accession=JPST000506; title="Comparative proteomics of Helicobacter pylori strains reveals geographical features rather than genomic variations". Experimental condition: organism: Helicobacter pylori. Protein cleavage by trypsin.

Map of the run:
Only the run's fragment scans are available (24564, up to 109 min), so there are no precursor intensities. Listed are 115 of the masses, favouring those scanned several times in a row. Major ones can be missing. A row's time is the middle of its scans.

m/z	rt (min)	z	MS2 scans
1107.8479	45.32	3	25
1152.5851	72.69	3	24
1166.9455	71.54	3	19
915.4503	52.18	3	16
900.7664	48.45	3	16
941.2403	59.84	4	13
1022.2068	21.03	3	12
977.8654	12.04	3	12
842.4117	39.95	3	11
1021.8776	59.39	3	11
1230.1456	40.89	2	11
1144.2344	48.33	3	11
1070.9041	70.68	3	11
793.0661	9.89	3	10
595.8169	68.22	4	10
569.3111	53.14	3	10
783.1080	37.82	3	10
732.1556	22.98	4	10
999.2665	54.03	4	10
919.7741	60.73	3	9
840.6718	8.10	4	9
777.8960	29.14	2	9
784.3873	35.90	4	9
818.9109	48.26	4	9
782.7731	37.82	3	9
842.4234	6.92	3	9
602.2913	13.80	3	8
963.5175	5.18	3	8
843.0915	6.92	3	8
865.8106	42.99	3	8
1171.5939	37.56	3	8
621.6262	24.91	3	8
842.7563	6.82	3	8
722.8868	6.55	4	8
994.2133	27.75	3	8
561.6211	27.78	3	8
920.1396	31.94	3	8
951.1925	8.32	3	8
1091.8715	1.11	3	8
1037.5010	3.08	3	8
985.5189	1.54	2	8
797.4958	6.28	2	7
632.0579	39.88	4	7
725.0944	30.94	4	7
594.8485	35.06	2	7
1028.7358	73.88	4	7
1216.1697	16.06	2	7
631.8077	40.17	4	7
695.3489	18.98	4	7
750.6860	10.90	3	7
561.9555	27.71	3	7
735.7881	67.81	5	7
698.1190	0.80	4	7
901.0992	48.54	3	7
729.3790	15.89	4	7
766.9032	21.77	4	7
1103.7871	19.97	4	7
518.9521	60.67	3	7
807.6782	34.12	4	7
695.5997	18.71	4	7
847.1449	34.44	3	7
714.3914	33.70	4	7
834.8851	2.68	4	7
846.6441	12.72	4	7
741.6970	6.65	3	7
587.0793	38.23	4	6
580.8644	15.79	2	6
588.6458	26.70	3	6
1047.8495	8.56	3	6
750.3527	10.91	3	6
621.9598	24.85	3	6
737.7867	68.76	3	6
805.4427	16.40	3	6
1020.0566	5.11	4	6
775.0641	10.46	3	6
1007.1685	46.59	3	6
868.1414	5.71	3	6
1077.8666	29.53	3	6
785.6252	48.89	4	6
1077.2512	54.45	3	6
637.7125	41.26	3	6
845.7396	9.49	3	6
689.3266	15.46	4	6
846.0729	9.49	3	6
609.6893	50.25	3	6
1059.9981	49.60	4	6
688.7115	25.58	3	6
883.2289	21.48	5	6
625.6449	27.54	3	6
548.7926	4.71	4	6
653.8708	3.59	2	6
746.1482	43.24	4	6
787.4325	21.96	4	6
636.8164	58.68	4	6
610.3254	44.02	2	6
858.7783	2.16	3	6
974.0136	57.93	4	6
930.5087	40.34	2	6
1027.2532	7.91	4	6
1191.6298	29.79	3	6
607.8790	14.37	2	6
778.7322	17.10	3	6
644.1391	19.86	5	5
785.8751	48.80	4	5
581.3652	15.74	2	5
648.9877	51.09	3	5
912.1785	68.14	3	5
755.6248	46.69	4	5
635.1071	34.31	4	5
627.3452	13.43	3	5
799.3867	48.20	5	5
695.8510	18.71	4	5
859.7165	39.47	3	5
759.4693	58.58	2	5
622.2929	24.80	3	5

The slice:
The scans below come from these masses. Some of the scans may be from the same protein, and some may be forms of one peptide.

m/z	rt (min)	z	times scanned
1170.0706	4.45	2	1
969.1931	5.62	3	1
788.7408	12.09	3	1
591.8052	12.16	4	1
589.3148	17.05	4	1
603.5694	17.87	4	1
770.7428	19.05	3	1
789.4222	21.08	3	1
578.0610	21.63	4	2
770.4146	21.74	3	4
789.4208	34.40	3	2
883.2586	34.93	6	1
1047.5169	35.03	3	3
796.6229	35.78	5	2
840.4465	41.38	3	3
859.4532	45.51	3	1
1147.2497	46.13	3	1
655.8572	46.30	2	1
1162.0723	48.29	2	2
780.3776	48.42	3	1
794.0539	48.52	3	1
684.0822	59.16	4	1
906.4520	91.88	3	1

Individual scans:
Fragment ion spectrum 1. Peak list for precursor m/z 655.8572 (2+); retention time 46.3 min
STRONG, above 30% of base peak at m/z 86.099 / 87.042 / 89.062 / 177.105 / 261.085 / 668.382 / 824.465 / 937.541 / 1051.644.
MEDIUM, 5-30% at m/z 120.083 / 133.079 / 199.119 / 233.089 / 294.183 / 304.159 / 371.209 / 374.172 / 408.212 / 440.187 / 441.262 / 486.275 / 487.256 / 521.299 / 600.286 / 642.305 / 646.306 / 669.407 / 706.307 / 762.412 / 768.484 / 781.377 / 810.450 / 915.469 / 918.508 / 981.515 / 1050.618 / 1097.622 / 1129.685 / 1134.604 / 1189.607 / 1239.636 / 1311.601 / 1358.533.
Annotated peaks: 294.18 y2 +FK; 521.30 y4 +LN; 668.38 y5 +F; 824.47 y7 +GV; 937.54 y8 +L; 1050.62 y9 +L; 261.09 b2 +EM; 374.17 b3 +L; 487.26 b4 +L; 86.10 imm. L/I; 120.08 imm. F
First choice: EMLLGVFLNFK [near certain, 99%]
Protein: Nicotinamide-nucleotide amidohydrolase family protein (HG562_04805, A0AAE7P4F7)

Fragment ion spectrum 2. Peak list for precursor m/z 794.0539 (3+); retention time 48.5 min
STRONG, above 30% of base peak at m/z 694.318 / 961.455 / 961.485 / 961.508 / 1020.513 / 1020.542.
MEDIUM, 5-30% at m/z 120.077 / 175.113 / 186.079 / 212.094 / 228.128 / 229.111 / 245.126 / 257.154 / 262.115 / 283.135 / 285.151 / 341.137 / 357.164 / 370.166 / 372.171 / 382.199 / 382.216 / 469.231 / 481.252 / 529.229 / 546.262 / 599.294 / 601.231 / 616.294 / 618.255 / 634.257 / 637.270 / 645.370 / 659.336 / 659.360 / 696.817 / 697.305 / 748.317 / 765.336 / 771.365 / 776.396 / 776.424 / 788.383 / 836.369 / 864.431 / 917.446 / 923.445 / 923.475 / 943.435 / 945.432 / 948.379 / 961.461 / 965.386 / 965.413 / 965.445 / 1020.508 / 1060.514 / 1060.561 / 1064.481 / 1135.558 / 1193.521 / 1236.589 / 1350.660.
Annotated peaks: 776.40 y6; 923.48 y7 +F; 1020.51 y8 +P; 1135.56 y9 +D; 1236.59 y10 +T; 1350.66 y11 +N; 285.15 b3 +[Carbamidomethyl]-AGV; 546.26 b5 +FN; 659.36 b6 +I; 788.38 b7 +E; 917.45 b8 +E; 771.37 b7-NH3
First choice: [Carbamidomethyl]-AGVFNIEELNTDPFMEELVR [likely, 70%] / something else [long shot, 30%]
Protein: Saccharopine dehydrogenase family protein (F7218_02925, A0A0M0MVJ3), if the peptide is right

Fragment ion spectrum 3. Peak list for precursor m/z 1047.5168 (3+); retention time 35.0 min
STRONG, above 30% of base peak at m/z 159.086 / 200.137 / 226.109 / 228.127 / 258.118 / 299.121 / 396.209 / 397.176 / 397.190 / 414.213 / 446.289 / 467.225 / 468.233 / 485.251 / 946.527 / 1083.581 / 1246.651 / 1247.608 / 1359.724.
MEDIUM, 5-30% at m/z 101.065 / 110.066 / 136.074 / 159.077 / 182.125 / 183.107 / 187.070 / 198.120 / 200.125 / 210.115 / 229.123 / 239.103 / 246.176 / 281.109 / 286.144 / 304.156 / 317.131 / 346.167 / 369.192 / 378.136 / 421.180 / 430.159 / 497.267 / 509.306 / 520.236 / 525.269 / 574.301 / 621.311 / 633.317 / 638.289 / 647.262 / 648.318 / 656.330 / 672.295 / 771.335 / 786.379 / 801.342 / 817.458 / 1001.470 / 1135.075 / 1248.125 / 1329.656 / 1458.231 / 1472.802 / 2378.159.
Annotated peaks: 446.29 y4; 817.46 y7 +ELE; 946.53 y8 +E; 1083.58 y9 +H; 1246.65 y10 +Y; 1359.72 y11 +L; 1472.80 y12 +L; 414.21 b3 +QVW; 485.25 b4 +A; 648.32 b5 +Y; 2378.16 y20-H2O; 396.21 b3-H2O; 397.19 b3-NH3; 468.23 b4-NH3; 200.14 a2; 525.27 internal-PQIGE; 136.07 imm. Y
First choice: QVWAYPQIGEMDSYLLYHEELESLVK [very likely, 90%]
Protein: Saccharopine dehydrogenase family protein (F7218_02925, A0A0M0MVJ3)

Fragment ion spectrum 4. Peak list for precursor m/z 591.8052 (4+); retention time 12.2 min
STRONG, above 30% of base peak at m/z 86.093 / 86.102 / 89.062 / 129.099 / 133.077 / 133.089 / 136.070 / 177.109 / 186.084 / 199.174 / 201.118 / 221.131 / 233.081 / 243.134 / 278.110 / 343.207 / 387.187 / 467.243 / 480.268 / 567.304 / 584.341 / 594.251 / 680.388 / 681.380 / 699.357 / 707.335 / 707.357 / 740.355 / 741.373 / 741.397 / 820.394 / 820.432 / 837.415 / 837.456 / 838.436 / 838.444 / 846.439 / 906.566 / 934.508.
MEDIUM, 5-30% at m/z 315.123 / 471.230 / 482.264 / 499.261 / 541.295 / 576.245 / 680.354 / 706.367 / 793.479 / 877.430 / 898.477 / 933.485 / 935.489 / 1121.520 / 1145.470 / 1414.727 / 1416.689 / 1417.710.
Annotated peaks: 594.25 y5; 707.34 y6 +I; 820.43 y7 +I; 567.30 y10(2+) +AEI; 584.34 b5; 699.36 b6 +D; 846.44 b7 +F; 933.49 b8 +S; 467.24 b8(2+); 576.25 y5-H2O; 1414.73 y13-NH3; 707.36 b13-H2O(2+)
First choice: DINKLDFSIANAEIIIEC[Carbamidomethyl]TGK [very likely, 90%]
Protein: Type I glyceraldehyde-3-phosphate dehydrogenase (gap, A0A7K1NZP3)

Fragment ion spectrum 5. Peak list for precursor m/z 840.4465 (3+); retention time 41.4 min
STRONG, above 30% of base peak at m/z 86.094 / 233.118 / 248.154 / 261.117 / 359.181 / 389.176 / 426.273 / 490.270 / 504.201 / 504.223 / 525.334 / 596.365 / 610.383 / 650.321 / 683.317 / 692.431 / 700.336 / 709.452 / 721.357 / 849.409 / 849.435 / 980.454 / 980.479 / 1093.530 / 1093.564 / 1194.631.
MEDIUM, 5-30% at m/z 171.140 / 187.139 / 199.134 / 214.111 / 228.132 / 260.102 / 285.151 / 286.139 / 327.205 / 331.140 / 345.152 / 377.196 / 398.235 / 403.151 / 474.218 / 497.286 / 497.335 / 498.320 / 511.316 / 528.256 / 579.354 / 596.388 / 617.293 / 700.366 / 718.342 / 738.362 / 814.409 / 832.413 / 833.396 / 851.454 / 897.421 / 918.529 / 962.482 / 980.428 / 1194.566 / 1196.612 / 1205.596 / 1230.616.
Annotated peaks: 377.20 y3 +ETK; 650.32 y5 +C[Carbamidomethyl]L; 721.36 y6 +A; 849.41 y7 +Q; 980.45 y8 +M; 1093.53 y9 +I; 1194.57 y10 +T; 962.48 y16(2+); 426.27 b4; 525.33 b5 +V; 596.39 b6 +A; 709.45 b7 +L; 897.42 y15-NH3(2+); 579.35 b6-NH3; 692.43 b7-NH3; 1194.63 b11-H2O; 331.14 internal-MQA; 617.29 internal-PYQDL; 718.34 internal-PYQDLT; 86.09 imm. L/I
First choice: VVINVALPYQDLTIMQAC[Carbamidomethyl]LETK [near certain, 99%]
Protein: Saccharopine dehydrogenase family protein (F7218_02925, A0A0M0MVJ3)

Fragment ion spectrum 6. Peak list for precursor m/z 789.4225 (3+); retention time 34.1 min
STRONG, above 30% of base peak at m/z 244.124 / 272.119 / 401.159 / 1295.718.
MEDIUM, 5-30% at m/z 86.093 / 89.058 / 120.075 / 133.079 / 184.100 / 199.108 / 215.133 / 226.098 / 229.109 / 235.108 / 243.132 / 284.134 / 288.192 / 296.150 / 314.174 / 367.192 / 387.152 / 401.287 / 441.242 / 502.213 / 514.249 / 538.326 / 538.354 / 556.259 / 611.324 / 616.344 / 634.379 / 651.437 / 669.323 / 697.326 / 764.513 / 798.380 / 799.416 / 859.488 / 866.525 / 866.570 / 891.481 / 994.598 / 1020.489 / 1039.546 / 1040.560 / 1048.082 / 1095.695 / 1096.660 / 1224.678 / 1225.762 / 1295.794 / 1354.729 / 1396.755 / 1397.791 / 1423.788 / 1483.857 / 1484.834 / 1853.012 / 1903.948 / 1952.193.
Annotated peaks: 401.29 y3 +LIR; 538.35 y4 +H; 651.44 y5 +L; 764.51 y6 +L; 994.60 y8 +ET; 1224.68 y10 +ET; 1295.72 y11 +A; 1396.76 y12 +T; 799.42 y14(2+) +NS; 891.48 y16(2+) +AI; 1853.01 y17 +A; 1048.08 y19(2+) +EI; 272.12 b2 +[Carbamidomethyl]-DV; 401.16 b3 +E; 514.25 b4 +I; 1039.55 y19-NH3(2+); 244.12 a2; 243.13 internal-EI
First choice: [Carbamidomethyl]-DVEIAAINSTAETETLLHLIR [likely, 65%] / D[Carbamidomethyl]VEIAAINSTAETETLLHLIR [long shot, 5%] / something else [long shot, 30%]
Same sequence; the site is what is uncertain.
Protein: a variant or close relative of Type I glyceraldehyde-3-phosphate dehydrogenase (gap, A0A7K1NZP3), if the peptide is right

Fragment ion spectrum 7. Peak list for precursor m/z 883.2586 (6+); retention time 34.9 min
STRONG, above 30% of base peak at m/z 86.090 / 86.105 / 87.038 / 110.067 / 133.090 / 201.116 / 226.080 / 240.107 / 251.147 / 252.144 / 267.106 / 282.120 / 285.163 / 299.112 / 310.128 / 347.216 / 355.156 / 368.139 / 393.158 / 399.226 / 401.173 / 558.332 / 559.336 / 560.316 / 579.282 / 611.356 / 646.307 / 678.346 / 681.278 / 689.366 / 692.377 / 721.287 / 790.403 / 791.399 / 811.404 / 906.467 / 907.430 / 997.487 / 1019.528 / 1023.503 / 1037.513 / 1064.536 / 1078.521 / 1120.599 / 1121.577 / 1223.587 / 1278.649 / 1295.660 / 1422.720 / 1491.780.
Annotated peaks: no assignments
First choice: none found

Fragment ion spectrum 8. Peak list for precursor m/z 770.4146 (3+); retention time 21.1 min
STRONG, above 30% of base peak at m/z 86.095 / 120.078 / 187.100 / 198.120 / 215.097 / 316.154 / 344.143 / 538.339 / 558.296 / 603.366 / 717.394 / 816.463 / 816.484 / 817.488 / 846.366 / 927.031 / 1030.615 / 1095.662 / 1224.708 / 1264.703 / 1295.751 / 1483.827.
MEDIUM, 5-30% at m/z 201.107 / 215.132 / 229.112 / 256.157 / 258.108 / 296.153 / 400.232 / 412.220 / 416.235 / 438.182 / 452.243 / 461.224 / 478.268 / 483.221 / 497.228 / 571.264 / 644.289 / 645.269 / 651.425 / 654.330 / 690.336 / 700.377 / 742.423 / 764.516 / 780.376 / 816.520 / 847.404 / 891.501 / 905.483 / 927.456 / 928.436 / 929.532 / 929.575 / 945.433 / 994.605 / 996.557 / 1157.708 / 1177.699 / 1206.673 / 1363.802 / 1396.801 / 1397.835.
Annotated peaks: 538.34 y4; 651.43 y5 +L; 764.52 y6 +L; 994.61 y8 +ET; 1095.66 y9 +T; 1224.71 y10 +E; 1295.75 y11 +A; 1396.80 y12 +T; 1483.83 y13 +S; 742.42 y13(2+); 891.50 y16(2+) +AIN; 927.03 y17(2+) +A; 344.14 b3 +DVE; 1206.67 y10-H2O; 316.15 a3; 86.10 imm. L/I
First choice: DVEIAAINSTAETETLLHLIR [near certain, 99%]
Protein: a variant or close relative of Type I glyceraldehyde-3-phosphate dehydrogenase (gap, A0A7K1NZP3)

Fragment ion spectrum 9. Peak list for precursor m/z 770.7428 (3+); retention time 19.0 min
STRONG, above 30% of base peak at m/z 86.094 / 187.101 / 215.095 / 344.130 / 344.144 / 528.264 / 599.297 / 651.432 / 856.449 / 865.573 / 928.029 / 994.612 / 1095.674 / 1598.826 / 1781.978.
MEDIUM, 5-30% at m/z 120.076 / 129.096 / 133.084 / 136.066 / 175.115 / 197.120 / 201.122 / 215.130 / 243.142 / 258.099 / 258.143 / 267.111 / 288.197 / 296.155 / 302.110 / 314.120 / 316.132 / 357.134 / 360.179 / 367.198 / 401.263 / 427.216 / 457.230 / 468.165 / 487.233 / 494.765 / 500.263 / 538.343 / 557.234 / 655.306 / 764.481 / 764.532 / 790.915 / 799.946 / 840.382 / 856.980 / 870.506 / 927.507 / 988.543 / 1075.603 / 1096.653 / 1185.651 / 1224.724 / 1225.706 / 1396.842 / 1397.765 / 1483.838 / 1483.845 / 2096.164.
Annotated peaks: 288.20 y2 +IR; 538.34 y4 +HL; 651.43 y5 +L; 865.57 y7 +TL; 994.61 y8 +E; 1095.67 y9 +T; 1483.84 y13; 1598.83 y14 +N[Deamidated]; 856.45 y15(2+) +I; 927.51 y17(2+) +AA; 2096.16 y19 +EI; 344.14 b3 +DVE; 457.23 b4 +I; 528.26 b5 +A; 599.30 b6 +A; 790.92 y14-H2O(2+); 86.09 imm. L/I
First choice: DVEIAAIN[Deamidated]STAETETLLHLIR [toss-up, 50%] / something else [toss-up, 50%]
Protein: a variant or close relative of Type I glyceraldehyde-3-phosphate dehydrogenase (gap, A0A7K1NZP3), if the peptide is right

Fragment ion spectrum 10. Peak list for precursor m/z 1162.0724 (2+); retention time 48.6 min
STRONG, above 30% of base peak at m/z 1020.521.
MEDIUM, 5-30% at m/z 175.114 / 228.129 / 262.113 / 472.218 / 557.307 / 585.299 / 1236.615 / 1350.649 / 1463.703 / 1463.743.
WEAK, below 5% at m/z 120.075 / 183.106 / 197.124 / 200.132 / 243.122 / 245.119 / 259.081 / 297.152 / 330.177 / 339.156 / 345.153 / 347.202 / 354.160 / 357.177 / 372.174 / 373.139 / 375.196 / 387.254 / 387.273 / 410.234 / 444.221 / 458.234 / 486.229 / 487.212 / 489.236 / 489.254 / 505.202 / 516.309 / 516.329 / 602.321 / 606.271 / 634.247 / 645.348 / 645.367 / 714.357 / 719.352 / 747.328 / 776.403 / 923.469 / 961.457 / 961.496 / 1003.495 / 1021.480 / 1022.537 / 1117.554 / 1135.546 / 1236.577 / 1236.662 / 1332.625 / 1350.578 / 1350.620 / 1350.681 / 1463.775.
Annotated peaks: 387.27 y3 +LVR; 516.31 y4 +E; 645.35 y5 +E; 776.40 y6 +M; 923.47 y7 +F; 1020.52 y8 +P; 1135.55 y9 +D; 1236.58 y10 +T; 1350.65 y11 +N; 1463.70 y12 +L; 375.20 b4; 489.25 b5 +N; 602.32 b6 +I; 1003.50 y8-NH3; 1117.55 y9-H2O; 1332.63 y11-H2O; 472.22 b5-NH3; 585.30 b6-NH3; 714.36 b7-NH3; 357.18 internal-NIE
First choice: AGVFNIEELNTDPFMEELVR [near certain, 99%]
Protein: Saccharopine dehydrogenase family protein (F7218_02925, A0A0M0MVJ3)

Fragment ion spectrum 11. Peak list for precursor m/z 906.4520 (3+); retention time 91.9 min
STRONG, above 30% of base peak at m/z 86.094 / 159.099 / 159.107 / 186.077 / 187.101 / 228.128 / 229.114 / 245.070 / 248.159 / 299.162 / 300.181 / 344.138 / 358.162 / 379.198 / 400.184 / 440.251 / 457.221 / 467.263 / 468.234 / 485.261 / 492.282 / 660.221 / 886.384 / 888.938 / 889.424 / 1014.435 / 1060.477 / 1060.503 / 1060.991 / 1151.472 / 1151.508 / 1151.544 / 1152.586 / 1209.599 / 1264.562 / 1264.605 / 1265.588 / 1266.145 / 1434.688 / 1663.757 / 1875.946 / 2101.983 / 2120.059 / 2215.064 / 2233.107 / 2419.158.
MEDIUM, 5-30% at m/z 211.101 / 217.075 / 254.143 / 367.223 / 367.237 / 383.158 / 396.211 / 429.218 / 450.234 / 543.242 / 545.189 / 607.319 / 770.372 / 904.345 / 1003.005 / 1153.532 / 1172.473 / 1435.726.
Annotated peaks: 248.16 y2 +TK; 379.20 y3 +M; 492.28 y4 +I; 607.32 y5 +D; 770.37 y6 +Y; 1014.44 y8 +DE; 1151.51 y9 +H; 1264.61 y10 +I; 1434.69 y12 +GI; 1663.76 y14 +ND; 888.94 y15(2+) +I; 1875.95 y16 +V; 1003.01 y17(2+) +E; 1060.50 y18(2+) +D; 2233.11 y19 +I; 1152.59 y20(2+) +A; 1209.60 y21(2+) +N; 1266.15 y22(2+) +L; 2101.98 y18-H2O; 2215.06 y19-H2O; 467.26 b5-H2O; 1435.73 b14-H2O; 358.16 internal-IDE; 400.18 internal-INDG; 86.09 imm. L/I
First choice: SVLNAIDEVINDGIIHDEYDIMTK [near certain, 99%]
Protein: a variant or close relative of Restriction endonuclease (RGC53_05350, A0AAW8XEG7)

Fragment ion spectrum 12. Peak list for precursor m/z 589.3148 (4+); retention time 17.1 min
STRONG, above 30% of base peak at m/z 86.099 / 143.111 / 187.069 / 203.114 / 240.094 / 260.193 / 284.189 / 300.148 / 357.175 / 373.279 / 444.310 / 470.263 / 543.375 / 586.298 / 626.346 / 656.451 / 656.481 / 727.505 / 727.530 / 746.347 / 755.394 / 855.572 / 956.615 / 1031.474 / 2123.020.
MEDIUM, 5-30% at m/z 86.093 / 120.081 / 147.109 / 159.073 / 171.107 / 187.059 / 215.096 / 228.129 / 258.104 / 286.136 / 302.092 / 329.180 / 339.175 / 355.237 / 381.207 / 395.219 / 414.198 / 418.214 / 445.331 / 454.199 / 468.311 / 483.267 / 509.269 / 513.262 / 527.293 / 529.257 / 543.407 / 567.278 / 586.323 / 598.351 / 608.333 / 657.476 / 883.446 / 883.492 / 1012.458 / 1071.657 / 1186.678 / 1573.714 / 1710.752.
Annotated peaks: 260.19 y2 +IK; 373.28 y3 +L; 444.31 y4 +A; 656.48 y6 +LV; 727.51 y7 +A; 855.57 y8 +Q; 956.62 y9 +T; 1071.66 y10 +D; 1186.68 y11 +D; 357.18 b4; 470.26 b5 +I; 626.35 b7 +GV; 755.39 b8 +E; 883.45 b9 +Q; 509.27 b6-H2O; 608.33 b7-H2O; 329.18 a4; 598.35 a7; 414.20 internal-GVEQ; 86.10 imm. L/I
First choice: GLGEIGVEQVDADDTQALVALIK [near certain, 99%]
Protein: Saccharopine dehydrogenase family protein (F7218_02925, A0A0M0MVJ3)

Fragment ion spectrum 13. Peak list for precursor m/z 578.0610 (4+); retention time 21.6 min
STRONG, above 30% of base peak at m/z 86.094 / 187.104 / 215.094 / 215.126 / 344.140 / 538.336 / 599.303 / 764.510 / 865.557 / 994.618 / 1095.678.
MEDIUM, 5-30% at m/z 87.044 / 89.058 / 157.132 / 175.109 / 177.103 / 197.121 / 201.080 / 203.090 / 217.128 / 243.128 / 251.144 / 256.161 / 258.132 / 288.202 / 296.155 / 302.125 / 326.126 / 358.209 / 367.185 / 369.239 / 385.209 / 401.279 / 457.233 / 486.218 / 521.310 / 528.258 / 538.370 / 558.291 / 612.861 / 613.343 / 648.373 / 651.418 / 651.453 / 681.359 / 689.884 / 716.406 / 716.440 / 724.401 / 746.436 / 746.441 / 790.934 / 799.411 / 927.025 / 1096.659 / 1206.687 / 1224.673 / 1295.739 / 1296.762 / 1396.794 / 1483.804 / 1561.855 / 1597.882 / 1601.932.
Same neutral mass as scan 8, in a different charge state. Recurring here: scan 8's y4, y5, y6, y8, y11, y12, y13 and y17(2+).
Annotated peaks: 288.20 y2 +IR; 538.34 y4 +HL; 651.42 y5 +L; 764.51 y6 +L; 865.56 y7 +T; 994.62 y8 +E; 1224.67 y10 +ET; 612.86 y10(2+); 1295.74 y11 +A; 648.37 y11(2+); 1396.79 y12 +T; 1483.80 y13 +S; 1597.88 y14 +N; 927.03 y17(2+) +AAI; 344.14 b3 +DVE; 457.23 b4 +I; 528.26 b5 +A; 599.30 b6 +A; 521.31 y4-NH3; 1206.69 y10-H2O; 689.88 y12-H2O(2+); 385.21 internal-EIAA; 86.09 imm. L/I
First choice: DVEIAAINSTAETETLLHLIR [near certain, 99%]
Protein: a variant or close relative of Type I glyceraldehyde-3-phosphate dehydrogenase (gap, A0A7K1NZP3)

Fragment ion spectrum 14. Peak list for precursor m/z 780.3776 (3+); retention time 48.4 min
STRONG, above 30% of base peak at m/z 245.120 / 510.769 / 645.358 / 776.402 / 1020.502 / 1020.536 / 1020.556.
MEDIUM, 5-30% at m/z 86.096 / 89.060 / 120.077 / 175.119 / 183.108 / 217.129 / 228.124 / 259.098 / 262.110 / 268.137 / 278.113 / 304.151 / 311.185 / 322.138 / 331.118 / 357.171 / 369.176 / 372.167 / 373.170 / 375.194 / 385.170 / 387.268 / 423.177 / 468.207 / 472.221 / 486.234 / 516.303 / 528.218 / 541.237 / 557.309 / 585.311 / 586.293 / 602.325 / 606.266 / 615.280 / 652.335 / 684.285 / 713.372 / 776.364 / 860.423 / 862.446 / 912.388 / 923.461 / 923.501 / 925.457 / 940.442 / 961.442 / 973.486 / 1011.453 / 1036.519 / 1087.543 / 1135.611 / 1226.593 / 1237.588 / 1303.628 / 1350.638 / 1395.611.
Against scan 10, the neutral mass is about 15.98 Da heavier. The peaks in common include scan 10's b6, y3 and y5. Moved by the same mass: that scan's y8 to 1036.52.
Annotated peaks: 175.12 y1 +R; 387.27 y3 +LV; 645.36 y5 +EE; 1036.52 y8 +PFM[Oxidation]; 602.33 b6; 860.42 b8 +EE; 973.49 b9 +L; 1087.54 b10 +N; 1303.63 b12 +TD; 472.22 b5-NH3; 585.31 b6-NH3; 713.37 b7-H2O; 86.10 imm. L/I
First choice: AGVFNIEELNTDPFM[Oxidation]EELVR [likely, 80%] / AGVFNIEELNTDP[Oxidation]FMEELVR [long shot, 10%]
Same sequence; the site is what is uncertain.
Protein: Saccharopine dehydrogenase family protein (F7218_02925, A0A0M0MVJ3)

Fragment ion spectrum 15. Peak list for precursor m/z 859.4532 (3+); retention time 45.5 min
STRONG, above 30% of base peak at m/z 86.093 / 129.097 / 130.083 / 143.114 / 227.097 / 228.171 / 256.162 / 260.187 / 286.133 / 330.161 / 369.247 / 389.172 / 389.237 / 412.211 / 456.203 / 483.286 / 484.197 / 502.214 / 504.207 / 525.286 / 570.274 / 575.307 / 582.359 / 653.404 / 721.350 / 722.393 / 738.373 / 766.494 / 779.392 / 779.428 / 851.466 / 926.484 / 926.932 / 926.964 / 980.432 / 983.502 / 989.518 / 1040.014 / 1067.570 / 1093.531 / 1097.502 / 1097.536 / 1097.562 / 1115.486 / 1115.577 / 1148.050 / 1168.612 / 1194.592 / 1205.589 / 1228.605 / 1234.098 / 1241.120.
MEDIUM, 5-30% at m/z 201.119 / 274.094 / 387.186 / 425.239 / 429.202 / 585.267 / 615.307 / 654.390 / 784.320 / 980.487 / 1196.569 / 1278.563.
Annotated peaks: 721.35 y6; 980.43 y8 +MQ; 1093.53 y9 +I; 1194.59 y10 +T; 256.16 b2 +[Carbamidomethyl]-VV; 369.25 b3 +I; 483.29 b4 +N; 582.36 b5 +V; 653.40 b6 +A; 766.49 b7 +L; 130.08 y1-NH3; 228.17 a2; 330.16 internal-DLT; 504.21 internal-PYQD
First choice: [Carbamidomethyl]-VVINVALPYQDLTIMQAC[Carbamidomethyl]LETK [toss-up, 40%] / something else [toss-up, 60%]
Protein: Saccharopine dehydrogenase family protein (F7218_02925, A0A0M0MVJ3), if the peptide is right

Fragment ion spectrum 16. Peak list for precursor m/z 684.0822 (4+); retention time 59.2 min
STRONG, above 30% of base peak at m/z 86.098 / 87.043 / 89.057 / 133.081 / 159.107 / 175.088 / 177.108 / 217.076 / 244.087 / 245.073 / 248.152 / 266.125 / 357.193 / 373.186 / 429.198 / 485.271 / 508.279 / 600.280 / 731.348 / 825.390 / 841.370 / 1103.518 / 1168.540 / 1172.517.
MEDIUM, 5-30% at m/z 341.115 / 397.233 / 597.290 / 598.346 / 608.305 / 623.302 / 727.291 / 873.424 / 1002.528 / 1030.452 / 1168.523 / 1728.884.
Annotated peaks: 508.28 y4; 623.30 y5 +D; 1030.45 y8 +DEY; 485.27 b5; 598.35 b6 +I; 825.39 b8-NH3; 86.10 imm. L/I
First choice: SVLNAIDEVINDGIIHDEYDIM[Oxidation]TK [toss-up, 60%] / something else [toss-up, 40%]
Protein: a variant or close relative of Restriction endonuclease (RGC53_05350, A0AAW8XEG7), if the peptide is right

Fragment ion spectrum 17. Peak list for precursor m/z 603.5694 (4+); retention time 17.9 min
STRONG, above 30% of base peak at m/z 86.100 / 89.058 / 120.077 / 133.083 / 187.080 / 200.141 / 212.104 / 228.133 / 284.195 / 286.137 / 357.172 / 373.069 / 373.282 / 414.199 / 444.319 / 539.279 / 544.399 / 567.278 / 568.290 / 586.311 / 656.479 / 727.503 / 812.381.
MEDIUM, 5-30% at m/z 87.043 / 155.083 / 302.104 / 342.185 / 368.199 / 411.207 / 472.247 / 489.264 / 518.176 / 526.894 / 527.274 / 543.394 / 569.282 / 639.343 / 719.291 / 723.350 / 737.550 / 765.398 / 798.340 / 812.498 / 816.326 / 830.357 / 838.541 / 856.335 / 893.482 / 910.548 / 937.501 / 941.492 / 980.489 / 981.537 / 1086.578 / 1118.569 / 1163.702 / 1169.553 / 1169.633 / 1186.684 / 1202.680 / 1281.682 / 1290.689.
Annotated peaks: 373.28 y3 +LIK; 444.32 y4 +A; 543.39 y5 +V; 656.48 y6 +L; 727.50 y7 +A; 1186.68 y11; 228.13 b2 +[Carbamidomethyl]-GL; 414.20 b4 +GE; 527.27 b5 +I; 838.54 y8-NH3; 1169.63 y11-NH3; 200.14 a2; 284.20 internal-ALV
First choice: [Carbamidomethyl]-GLGEIGVEQVDADDTQALVALIK [long shot, 30%] / something else [likely, 70%]
Protein: Saccharopine dehydrogenase family protein (F7218_02925, A0A0M0MVJ3), if the peptide is right

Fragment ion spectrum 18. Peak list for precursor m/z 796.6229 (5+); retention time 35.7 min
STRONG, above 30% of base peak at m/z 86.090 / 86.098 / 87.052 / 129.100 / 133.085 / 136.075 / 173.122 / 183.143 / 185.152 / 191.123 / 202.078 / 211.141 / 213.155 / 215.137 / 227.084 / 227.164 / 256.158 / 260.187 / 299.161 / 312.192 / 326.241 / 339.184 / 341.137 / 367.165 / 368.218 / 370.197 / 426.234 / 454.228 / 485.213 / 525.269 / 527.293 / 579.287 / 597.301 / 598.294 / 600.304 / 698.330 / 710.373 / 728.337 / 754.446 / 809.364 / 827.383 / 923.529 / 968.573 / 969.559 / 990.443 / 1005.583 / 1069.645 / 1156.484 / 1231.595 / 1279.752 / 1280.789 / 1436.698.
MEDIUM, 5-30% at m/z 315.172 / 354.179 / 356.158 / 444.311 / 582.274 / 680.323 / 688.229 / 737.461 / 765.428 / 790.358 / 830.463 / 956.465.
Annotated peaks: 444.31 y4; 968.57 y9; 1069.65 y10 +T; 1279.75 y12 +PI; 213.16 b2 +VI; 326.24 b3 +L; 754.45 b7; 129.10 y1-H2O; 1005.58 b10-H2O; 86.10 imm. L/I; 136.08 imm. Y
First choice: VILINSNPATVMTDPEFSHQTYIQPITPENIAAIIK [toss-up, 60%] / something else [toss-up, 40%]
Protein: Carbamoyl phosphate synthase large chain (carB, Q9ZKT2), if the peptide is right

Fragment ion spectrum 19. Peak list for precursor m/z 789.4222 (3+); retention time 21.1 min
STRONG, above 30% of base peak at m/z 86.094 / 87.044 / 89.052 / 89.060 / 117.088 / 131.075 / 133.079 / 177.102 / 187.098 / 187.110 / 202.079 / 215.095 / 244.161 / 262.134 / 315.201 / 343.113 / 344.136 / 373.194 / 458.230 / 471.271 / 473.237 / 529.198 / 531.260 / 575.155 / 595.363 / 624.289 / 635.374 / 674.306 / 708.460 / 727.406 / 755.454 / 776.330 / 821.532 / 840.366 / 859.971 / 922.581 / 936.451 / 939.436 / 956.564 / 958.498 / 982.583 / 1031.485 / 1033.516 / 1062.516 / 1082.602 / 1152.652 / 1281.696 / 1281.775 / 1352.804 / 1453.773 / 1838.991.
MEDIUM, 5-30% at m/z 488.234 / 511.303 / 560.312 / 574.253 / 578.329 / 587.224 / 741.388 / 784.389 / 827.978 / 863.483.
Annotated peaks: 595.36 y4; 708.46 y5 +L; 821.53 y6 +L; 922.58 y7 +T; 1152.65 y9 +TE; 1281.70 y10 +E; 1453.77 y12 +TA; 727.41 y12(2+); 1838.99 y16; 187.11 a2; 86.09 imm. L/I
First choice: DVEIAAINSTAETETLLH[Carbamidomethyl]LIR [long shot, 35%] / something else [likely, 65%]
Protein: a variant or close relative of Type I glyceraldehyde-3-phosphate dehydrogenase (gap, A0A7K1NZP3), if the peptide is right

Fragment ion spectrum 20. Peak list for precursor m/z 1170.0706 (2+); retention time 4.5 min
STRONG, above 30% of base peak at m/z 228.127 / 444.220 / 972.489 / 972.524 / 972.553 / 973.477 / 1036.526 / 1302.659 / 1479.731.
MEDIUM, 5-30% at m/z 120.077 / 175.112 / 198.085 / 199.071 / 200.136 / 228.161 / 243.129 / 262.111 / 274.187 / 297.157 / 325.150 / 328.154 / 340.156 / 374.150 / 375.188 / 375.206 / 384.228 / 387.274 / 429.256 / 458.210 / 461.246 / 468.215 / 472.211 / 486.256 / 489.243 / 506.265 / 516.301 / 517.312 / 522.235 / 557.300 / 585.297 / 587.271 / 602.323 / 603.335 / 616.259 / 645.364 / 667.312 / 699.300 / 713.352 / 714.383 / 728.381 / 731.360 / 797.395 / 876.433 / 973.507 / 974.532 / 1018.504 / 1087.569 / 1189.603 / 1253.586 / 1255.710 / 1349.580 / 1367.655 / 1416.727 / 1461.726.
Against scan 10, the neutral mass is about 16.00 Da heavier. The peaks in common include scan 10's b4, b5, b6 and y3. Shifted by that mass: that scan's y8 to 1036.53, y12 to 1479.73.
Annotated peaks: 274.19 y2 +VR; 387.27 y3 +L; 645.36 y5 +EE; 1036.53 y8 +PFM[Oxidation]; 1479.73 y12; 375.21 b4; 489.24 b5 +N; 602.32 b6 +I; 731.36 b7 +E; 973.51 b9 +EL; 1087.57 b10 +N; 972.52 y8-CH4SO; 1018.50 y8-H2O; 1349.58 y11-NH3; 1461.73 y12-H2O; 472.21 b5-NH3; 585.30 b6-NH3; 713.35 b7-H2O; 200.14 a3
First choice: AGVFNIEELNTDPFM[Oxidation]EELVR [near certain, 99%]
Protein: Saccharopine dehydrogenase family protein (F7218_02925, A0A0M0MVJ3)

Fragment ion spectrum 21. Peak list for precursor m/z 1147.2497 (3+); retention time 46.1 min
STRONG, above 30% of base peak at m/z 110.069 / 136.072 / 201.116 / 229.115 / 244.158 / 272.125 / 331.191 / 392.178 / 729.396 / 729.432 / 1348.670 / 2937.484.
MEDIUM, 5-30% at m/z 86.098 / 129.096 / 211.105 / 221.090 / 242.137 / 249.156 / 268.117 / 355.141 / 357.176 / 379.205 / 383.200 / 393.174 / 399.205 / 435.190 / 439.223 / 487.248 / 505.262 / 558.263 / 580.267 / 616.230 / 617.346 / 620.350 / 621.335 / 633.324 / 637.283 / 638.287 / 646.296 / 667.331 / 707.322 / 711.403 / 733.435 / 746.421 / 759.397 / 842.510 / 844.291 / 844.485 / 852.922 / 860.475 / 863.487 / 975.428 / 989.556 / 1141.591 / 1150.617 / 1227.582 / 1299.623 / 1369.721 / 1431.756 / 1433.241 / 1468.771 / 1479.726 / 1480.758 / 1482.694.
Annotated peaks: 842.51 y8; 989.56 y9 +F; 1479.73 y14; 229.12 b2 +EV; 392.18 b3 +Y; 505.26 b4 +I; 633.32 b6 +AG; 746.42 b7 +I; 1299.62 b24(2+); 711.40 y7-H2O; 211.11 b2-H2O; 487.25 b4-H2O; 1141.59 precursor-NH3(3+); 86.10 imm. L/I; 110.07 imm. H
First choice: EVYIAGILQHIEEAGIHSGDSAC[Carbamidomethyl]FIPSTLSPK [very likely, 90%]
Protein: a variant or close relative of Carbamoyl phosphate synthase large chain (carB, Q9ZKT2)

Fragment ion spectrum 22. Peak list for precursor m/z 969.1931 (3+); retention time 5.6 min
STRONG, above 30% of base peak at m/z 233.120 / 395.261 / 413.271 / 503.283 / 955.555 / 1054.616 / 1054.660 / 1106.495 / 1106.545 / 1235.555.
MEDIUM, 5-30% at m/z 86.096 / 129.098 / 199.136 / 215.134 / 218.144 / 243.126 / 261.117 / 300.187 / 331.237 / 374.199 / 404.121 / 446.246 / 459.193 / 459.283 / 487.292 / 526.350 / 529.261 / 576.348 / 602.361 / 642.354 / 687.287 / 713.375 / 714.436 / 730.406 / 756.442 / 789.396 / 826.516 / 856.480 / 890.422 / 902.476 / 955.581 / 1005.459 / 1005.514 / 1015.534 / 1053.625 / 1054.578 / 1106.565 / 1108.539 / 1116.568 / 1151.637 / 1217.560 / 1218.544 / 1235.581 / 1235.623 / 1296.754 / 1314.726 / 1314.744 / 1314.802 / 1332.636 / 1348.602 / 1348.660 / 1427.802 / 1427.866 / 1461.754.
Annotated peaks: 331.24 y3 +IAK; 503.28 y5 +GD; 602.36 y6 +V; 730.41 y7 +Q; 890.42 y8 +C[Carbamidomethyl]; 1005.46 y9 +D; 1106.50 y10 +T; 1235.56 y11 +E; 1348.66 y12 +L; 1461.75 y13 +I; 713.38 y7-NH3; 1217.56 y11-H2O; 1218.54 y11-NH3; 404.12 internal-DC[Carbamidomethyl]Q; 487.29 internal-PYLI; 86.10 imm. L/I
First choice: VITLIGKDEVPYLILETDC[Carbamidomethyl]QVGDIAK at M+3 [very likely, 90%]
Protein: Uncharacterized protein (DD776_06450, A0A496J811)

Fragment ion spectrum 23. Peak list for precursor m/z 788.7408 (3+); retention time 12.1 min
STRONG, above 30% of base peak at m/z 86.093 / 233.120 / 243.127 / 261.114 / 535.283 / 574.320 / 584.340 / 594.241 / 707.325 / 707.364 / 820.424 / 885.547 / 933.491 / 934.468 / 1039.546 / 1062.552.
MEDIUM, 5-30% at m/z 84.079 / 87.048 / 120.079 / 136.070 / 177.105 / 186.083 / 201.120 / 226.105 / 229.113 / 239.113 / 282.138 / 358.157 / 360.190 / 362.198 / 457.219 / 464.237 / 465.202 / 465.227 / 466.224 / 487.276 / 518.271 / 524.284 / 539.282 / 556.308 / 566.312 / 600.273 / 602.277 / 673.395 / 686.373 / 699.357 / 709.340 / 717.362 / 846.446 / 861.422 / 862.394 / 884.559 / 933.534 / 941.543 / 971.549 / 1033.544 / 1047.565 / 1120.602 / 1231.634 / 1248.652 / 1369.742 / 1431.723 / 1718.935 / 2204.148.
The same neutral mass as scan 4, at another charge and at about the same time. Recurring here: that scan's b5, b6, b7 and y7.
Annotated peaks: 820.42 y7; 933.49 y8 +I; 1062.55 y9 +E; 584.34 b5; 699.36 b6 +D; 846.45 b7 +F; 1231.63 b11; 1431.72 b13 +AE; 707.36 b13-H2O(2+); 201.12 a2; 120.08 imm. F
First choice: DINKLDFSIANAEIIIEC[Carbamidomethyl]TGK [very likely, 90%]
Protein: Type I glyceraldehyde-3-phosphate dehydrogenase (gap, A0A7K1NZP3)

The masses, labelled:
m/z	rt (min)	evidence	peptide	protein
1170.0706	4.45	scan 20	AGVFNIEELNTDPFM[Oxidation]EELVR	Saccharopine dehydrogenase family protein (A0A0M0MVJ3)
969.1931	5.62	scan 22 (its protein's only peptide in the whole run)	VITLIGKDEVPYLILETDC[Carbamidomethyl]QVGDIAK at M+3	Uncharacterized protein (A0A496J811) (rests on one peptide)
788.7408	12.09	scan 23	DINKLDFSIANAEIIIEC[Carbamidomethyl]TGK	gap
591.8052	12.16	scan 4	DINKLDFSIANAEIIIEC[Carbamidomethyl]TGK	gap
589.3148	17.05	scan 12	GLGEIGVEQVDADDTQALVALIK	Saccharopine dehydrogenase family protein (A0A0M0MVJ3)
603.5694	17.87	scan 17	[Carbamidomethyl]-GLGEIGVEQVDADDTQALVALIK (only a guess)	Saccharopine dehydrogenase family protein (A0A0M0MVJ3), if the peptide is right
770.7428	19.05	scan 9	DVEIAAIN[Deamidated]STAETETLLHLIR (only a guess)	a variant or close relative of gap, if the peptide is right
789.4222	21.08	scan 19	DVEIAAINSTAETETLLH[Carbamidomethyl]LIR (only a guess)	a variant or close relative of gap, if the peptide is right
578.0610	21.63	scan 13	DVEIAAINSTAETETLLHLIR	a variant or close relative of gap
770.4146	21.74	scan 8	DVEIAAINSTAETETLLHLIR	a variant or close relative of gap
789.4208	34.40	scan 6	[Carbamidomethyl]-DVEIAAINSTAETETLLHLIR (uncertain)	a variant or close relative of gap, if the peptide is right
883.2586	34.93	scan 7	unknown	-
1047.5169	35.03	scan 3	QVWAYPQIGEMDSYLLYHEELESLVK	Saccharopine dehydrogenase family protein (A0A0M0MVJ3)
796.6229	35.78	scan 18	VILINSNPATVMTDPEFSHQTYIQPITPENIAAIIK (uncertain)	carB, if the peptide is right
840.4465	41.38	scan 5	VVINVALPYQDLTIMQAC[Carbamidomethyl]LETK	Saccharopine dehydrogenase family protein (A0A0M0MVJ3)
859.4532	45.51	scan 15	[Carbamidomethyl]-VVINVALPYQDLTIMQAC[Carbamidomethyl]LETK (only a guess)	Saccharopine dehydrogenase family protein (A0A0M0MVJ3), if the peptide is right
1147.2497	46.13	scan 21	EVYIAGILQHIEEAGIHSGDSAC[Carbamidomethyl]FIPSTLSPK	a variant or close relative of carB
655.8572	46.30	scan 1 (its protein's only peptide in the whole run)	EMLLGVFLNFK	Nicotinamide-nucleotide amidohydrolase family protein (A0AAE7P4F7) (rests on one peptide)
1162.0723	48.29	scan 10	AGVFNIEELNTDPFMEELVR	Saccharopine dehydrogenase family protein (A0A0M0MVJ3)
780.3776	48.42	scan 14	AGVFNIEELNTDPFM[Oxidation]EELVR (site uncertain)	Saccharopine dehydrogenase family protein (A0A0M0MVJ3)
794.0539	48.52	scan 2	[Carbamidomethyl]-AGVFNIEELNTDPFMEELVR (uncertain)	Saccharopine dehydrogenase family protein (A0A0M0MVJ3), if the peptide is right
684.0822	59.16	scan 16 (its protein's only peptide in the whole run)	SVLNAIDEVINDGIIHDEYDIM[Oxidation]TK (uncertain)	a variant or close relative of Restriction endonuclease (A0AAW8XEG7), if the peptide is right (rests on one peptide)
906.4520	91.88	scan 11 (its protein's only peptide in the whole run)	SVLNAIDEVINDGIIHDEYDIMTK	a variant or close relative of Restriction endonuclease (A0AAW8XEG7) (rests on one peptide)

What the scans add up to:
- Scans 3, 5, 10, 12, 14 and 20: 4 peptides of Saccharopine dehydrogenase family protein (F7218_02925, A0A0M0MVJ3). These scans cover residues 51-73, 79-100, 214-239 and 370-389 of its 399 residues. Scans 2, 15 and 17 may belong here too.
- Scans 4, 8, 13 and 23: 2 peptides of Type I glyceraldehyde-3-phosphate dehydrogenase (gap, A0A7K1NZP3) or of its close relatives. Scans 6, 9 and 19 may belong here too.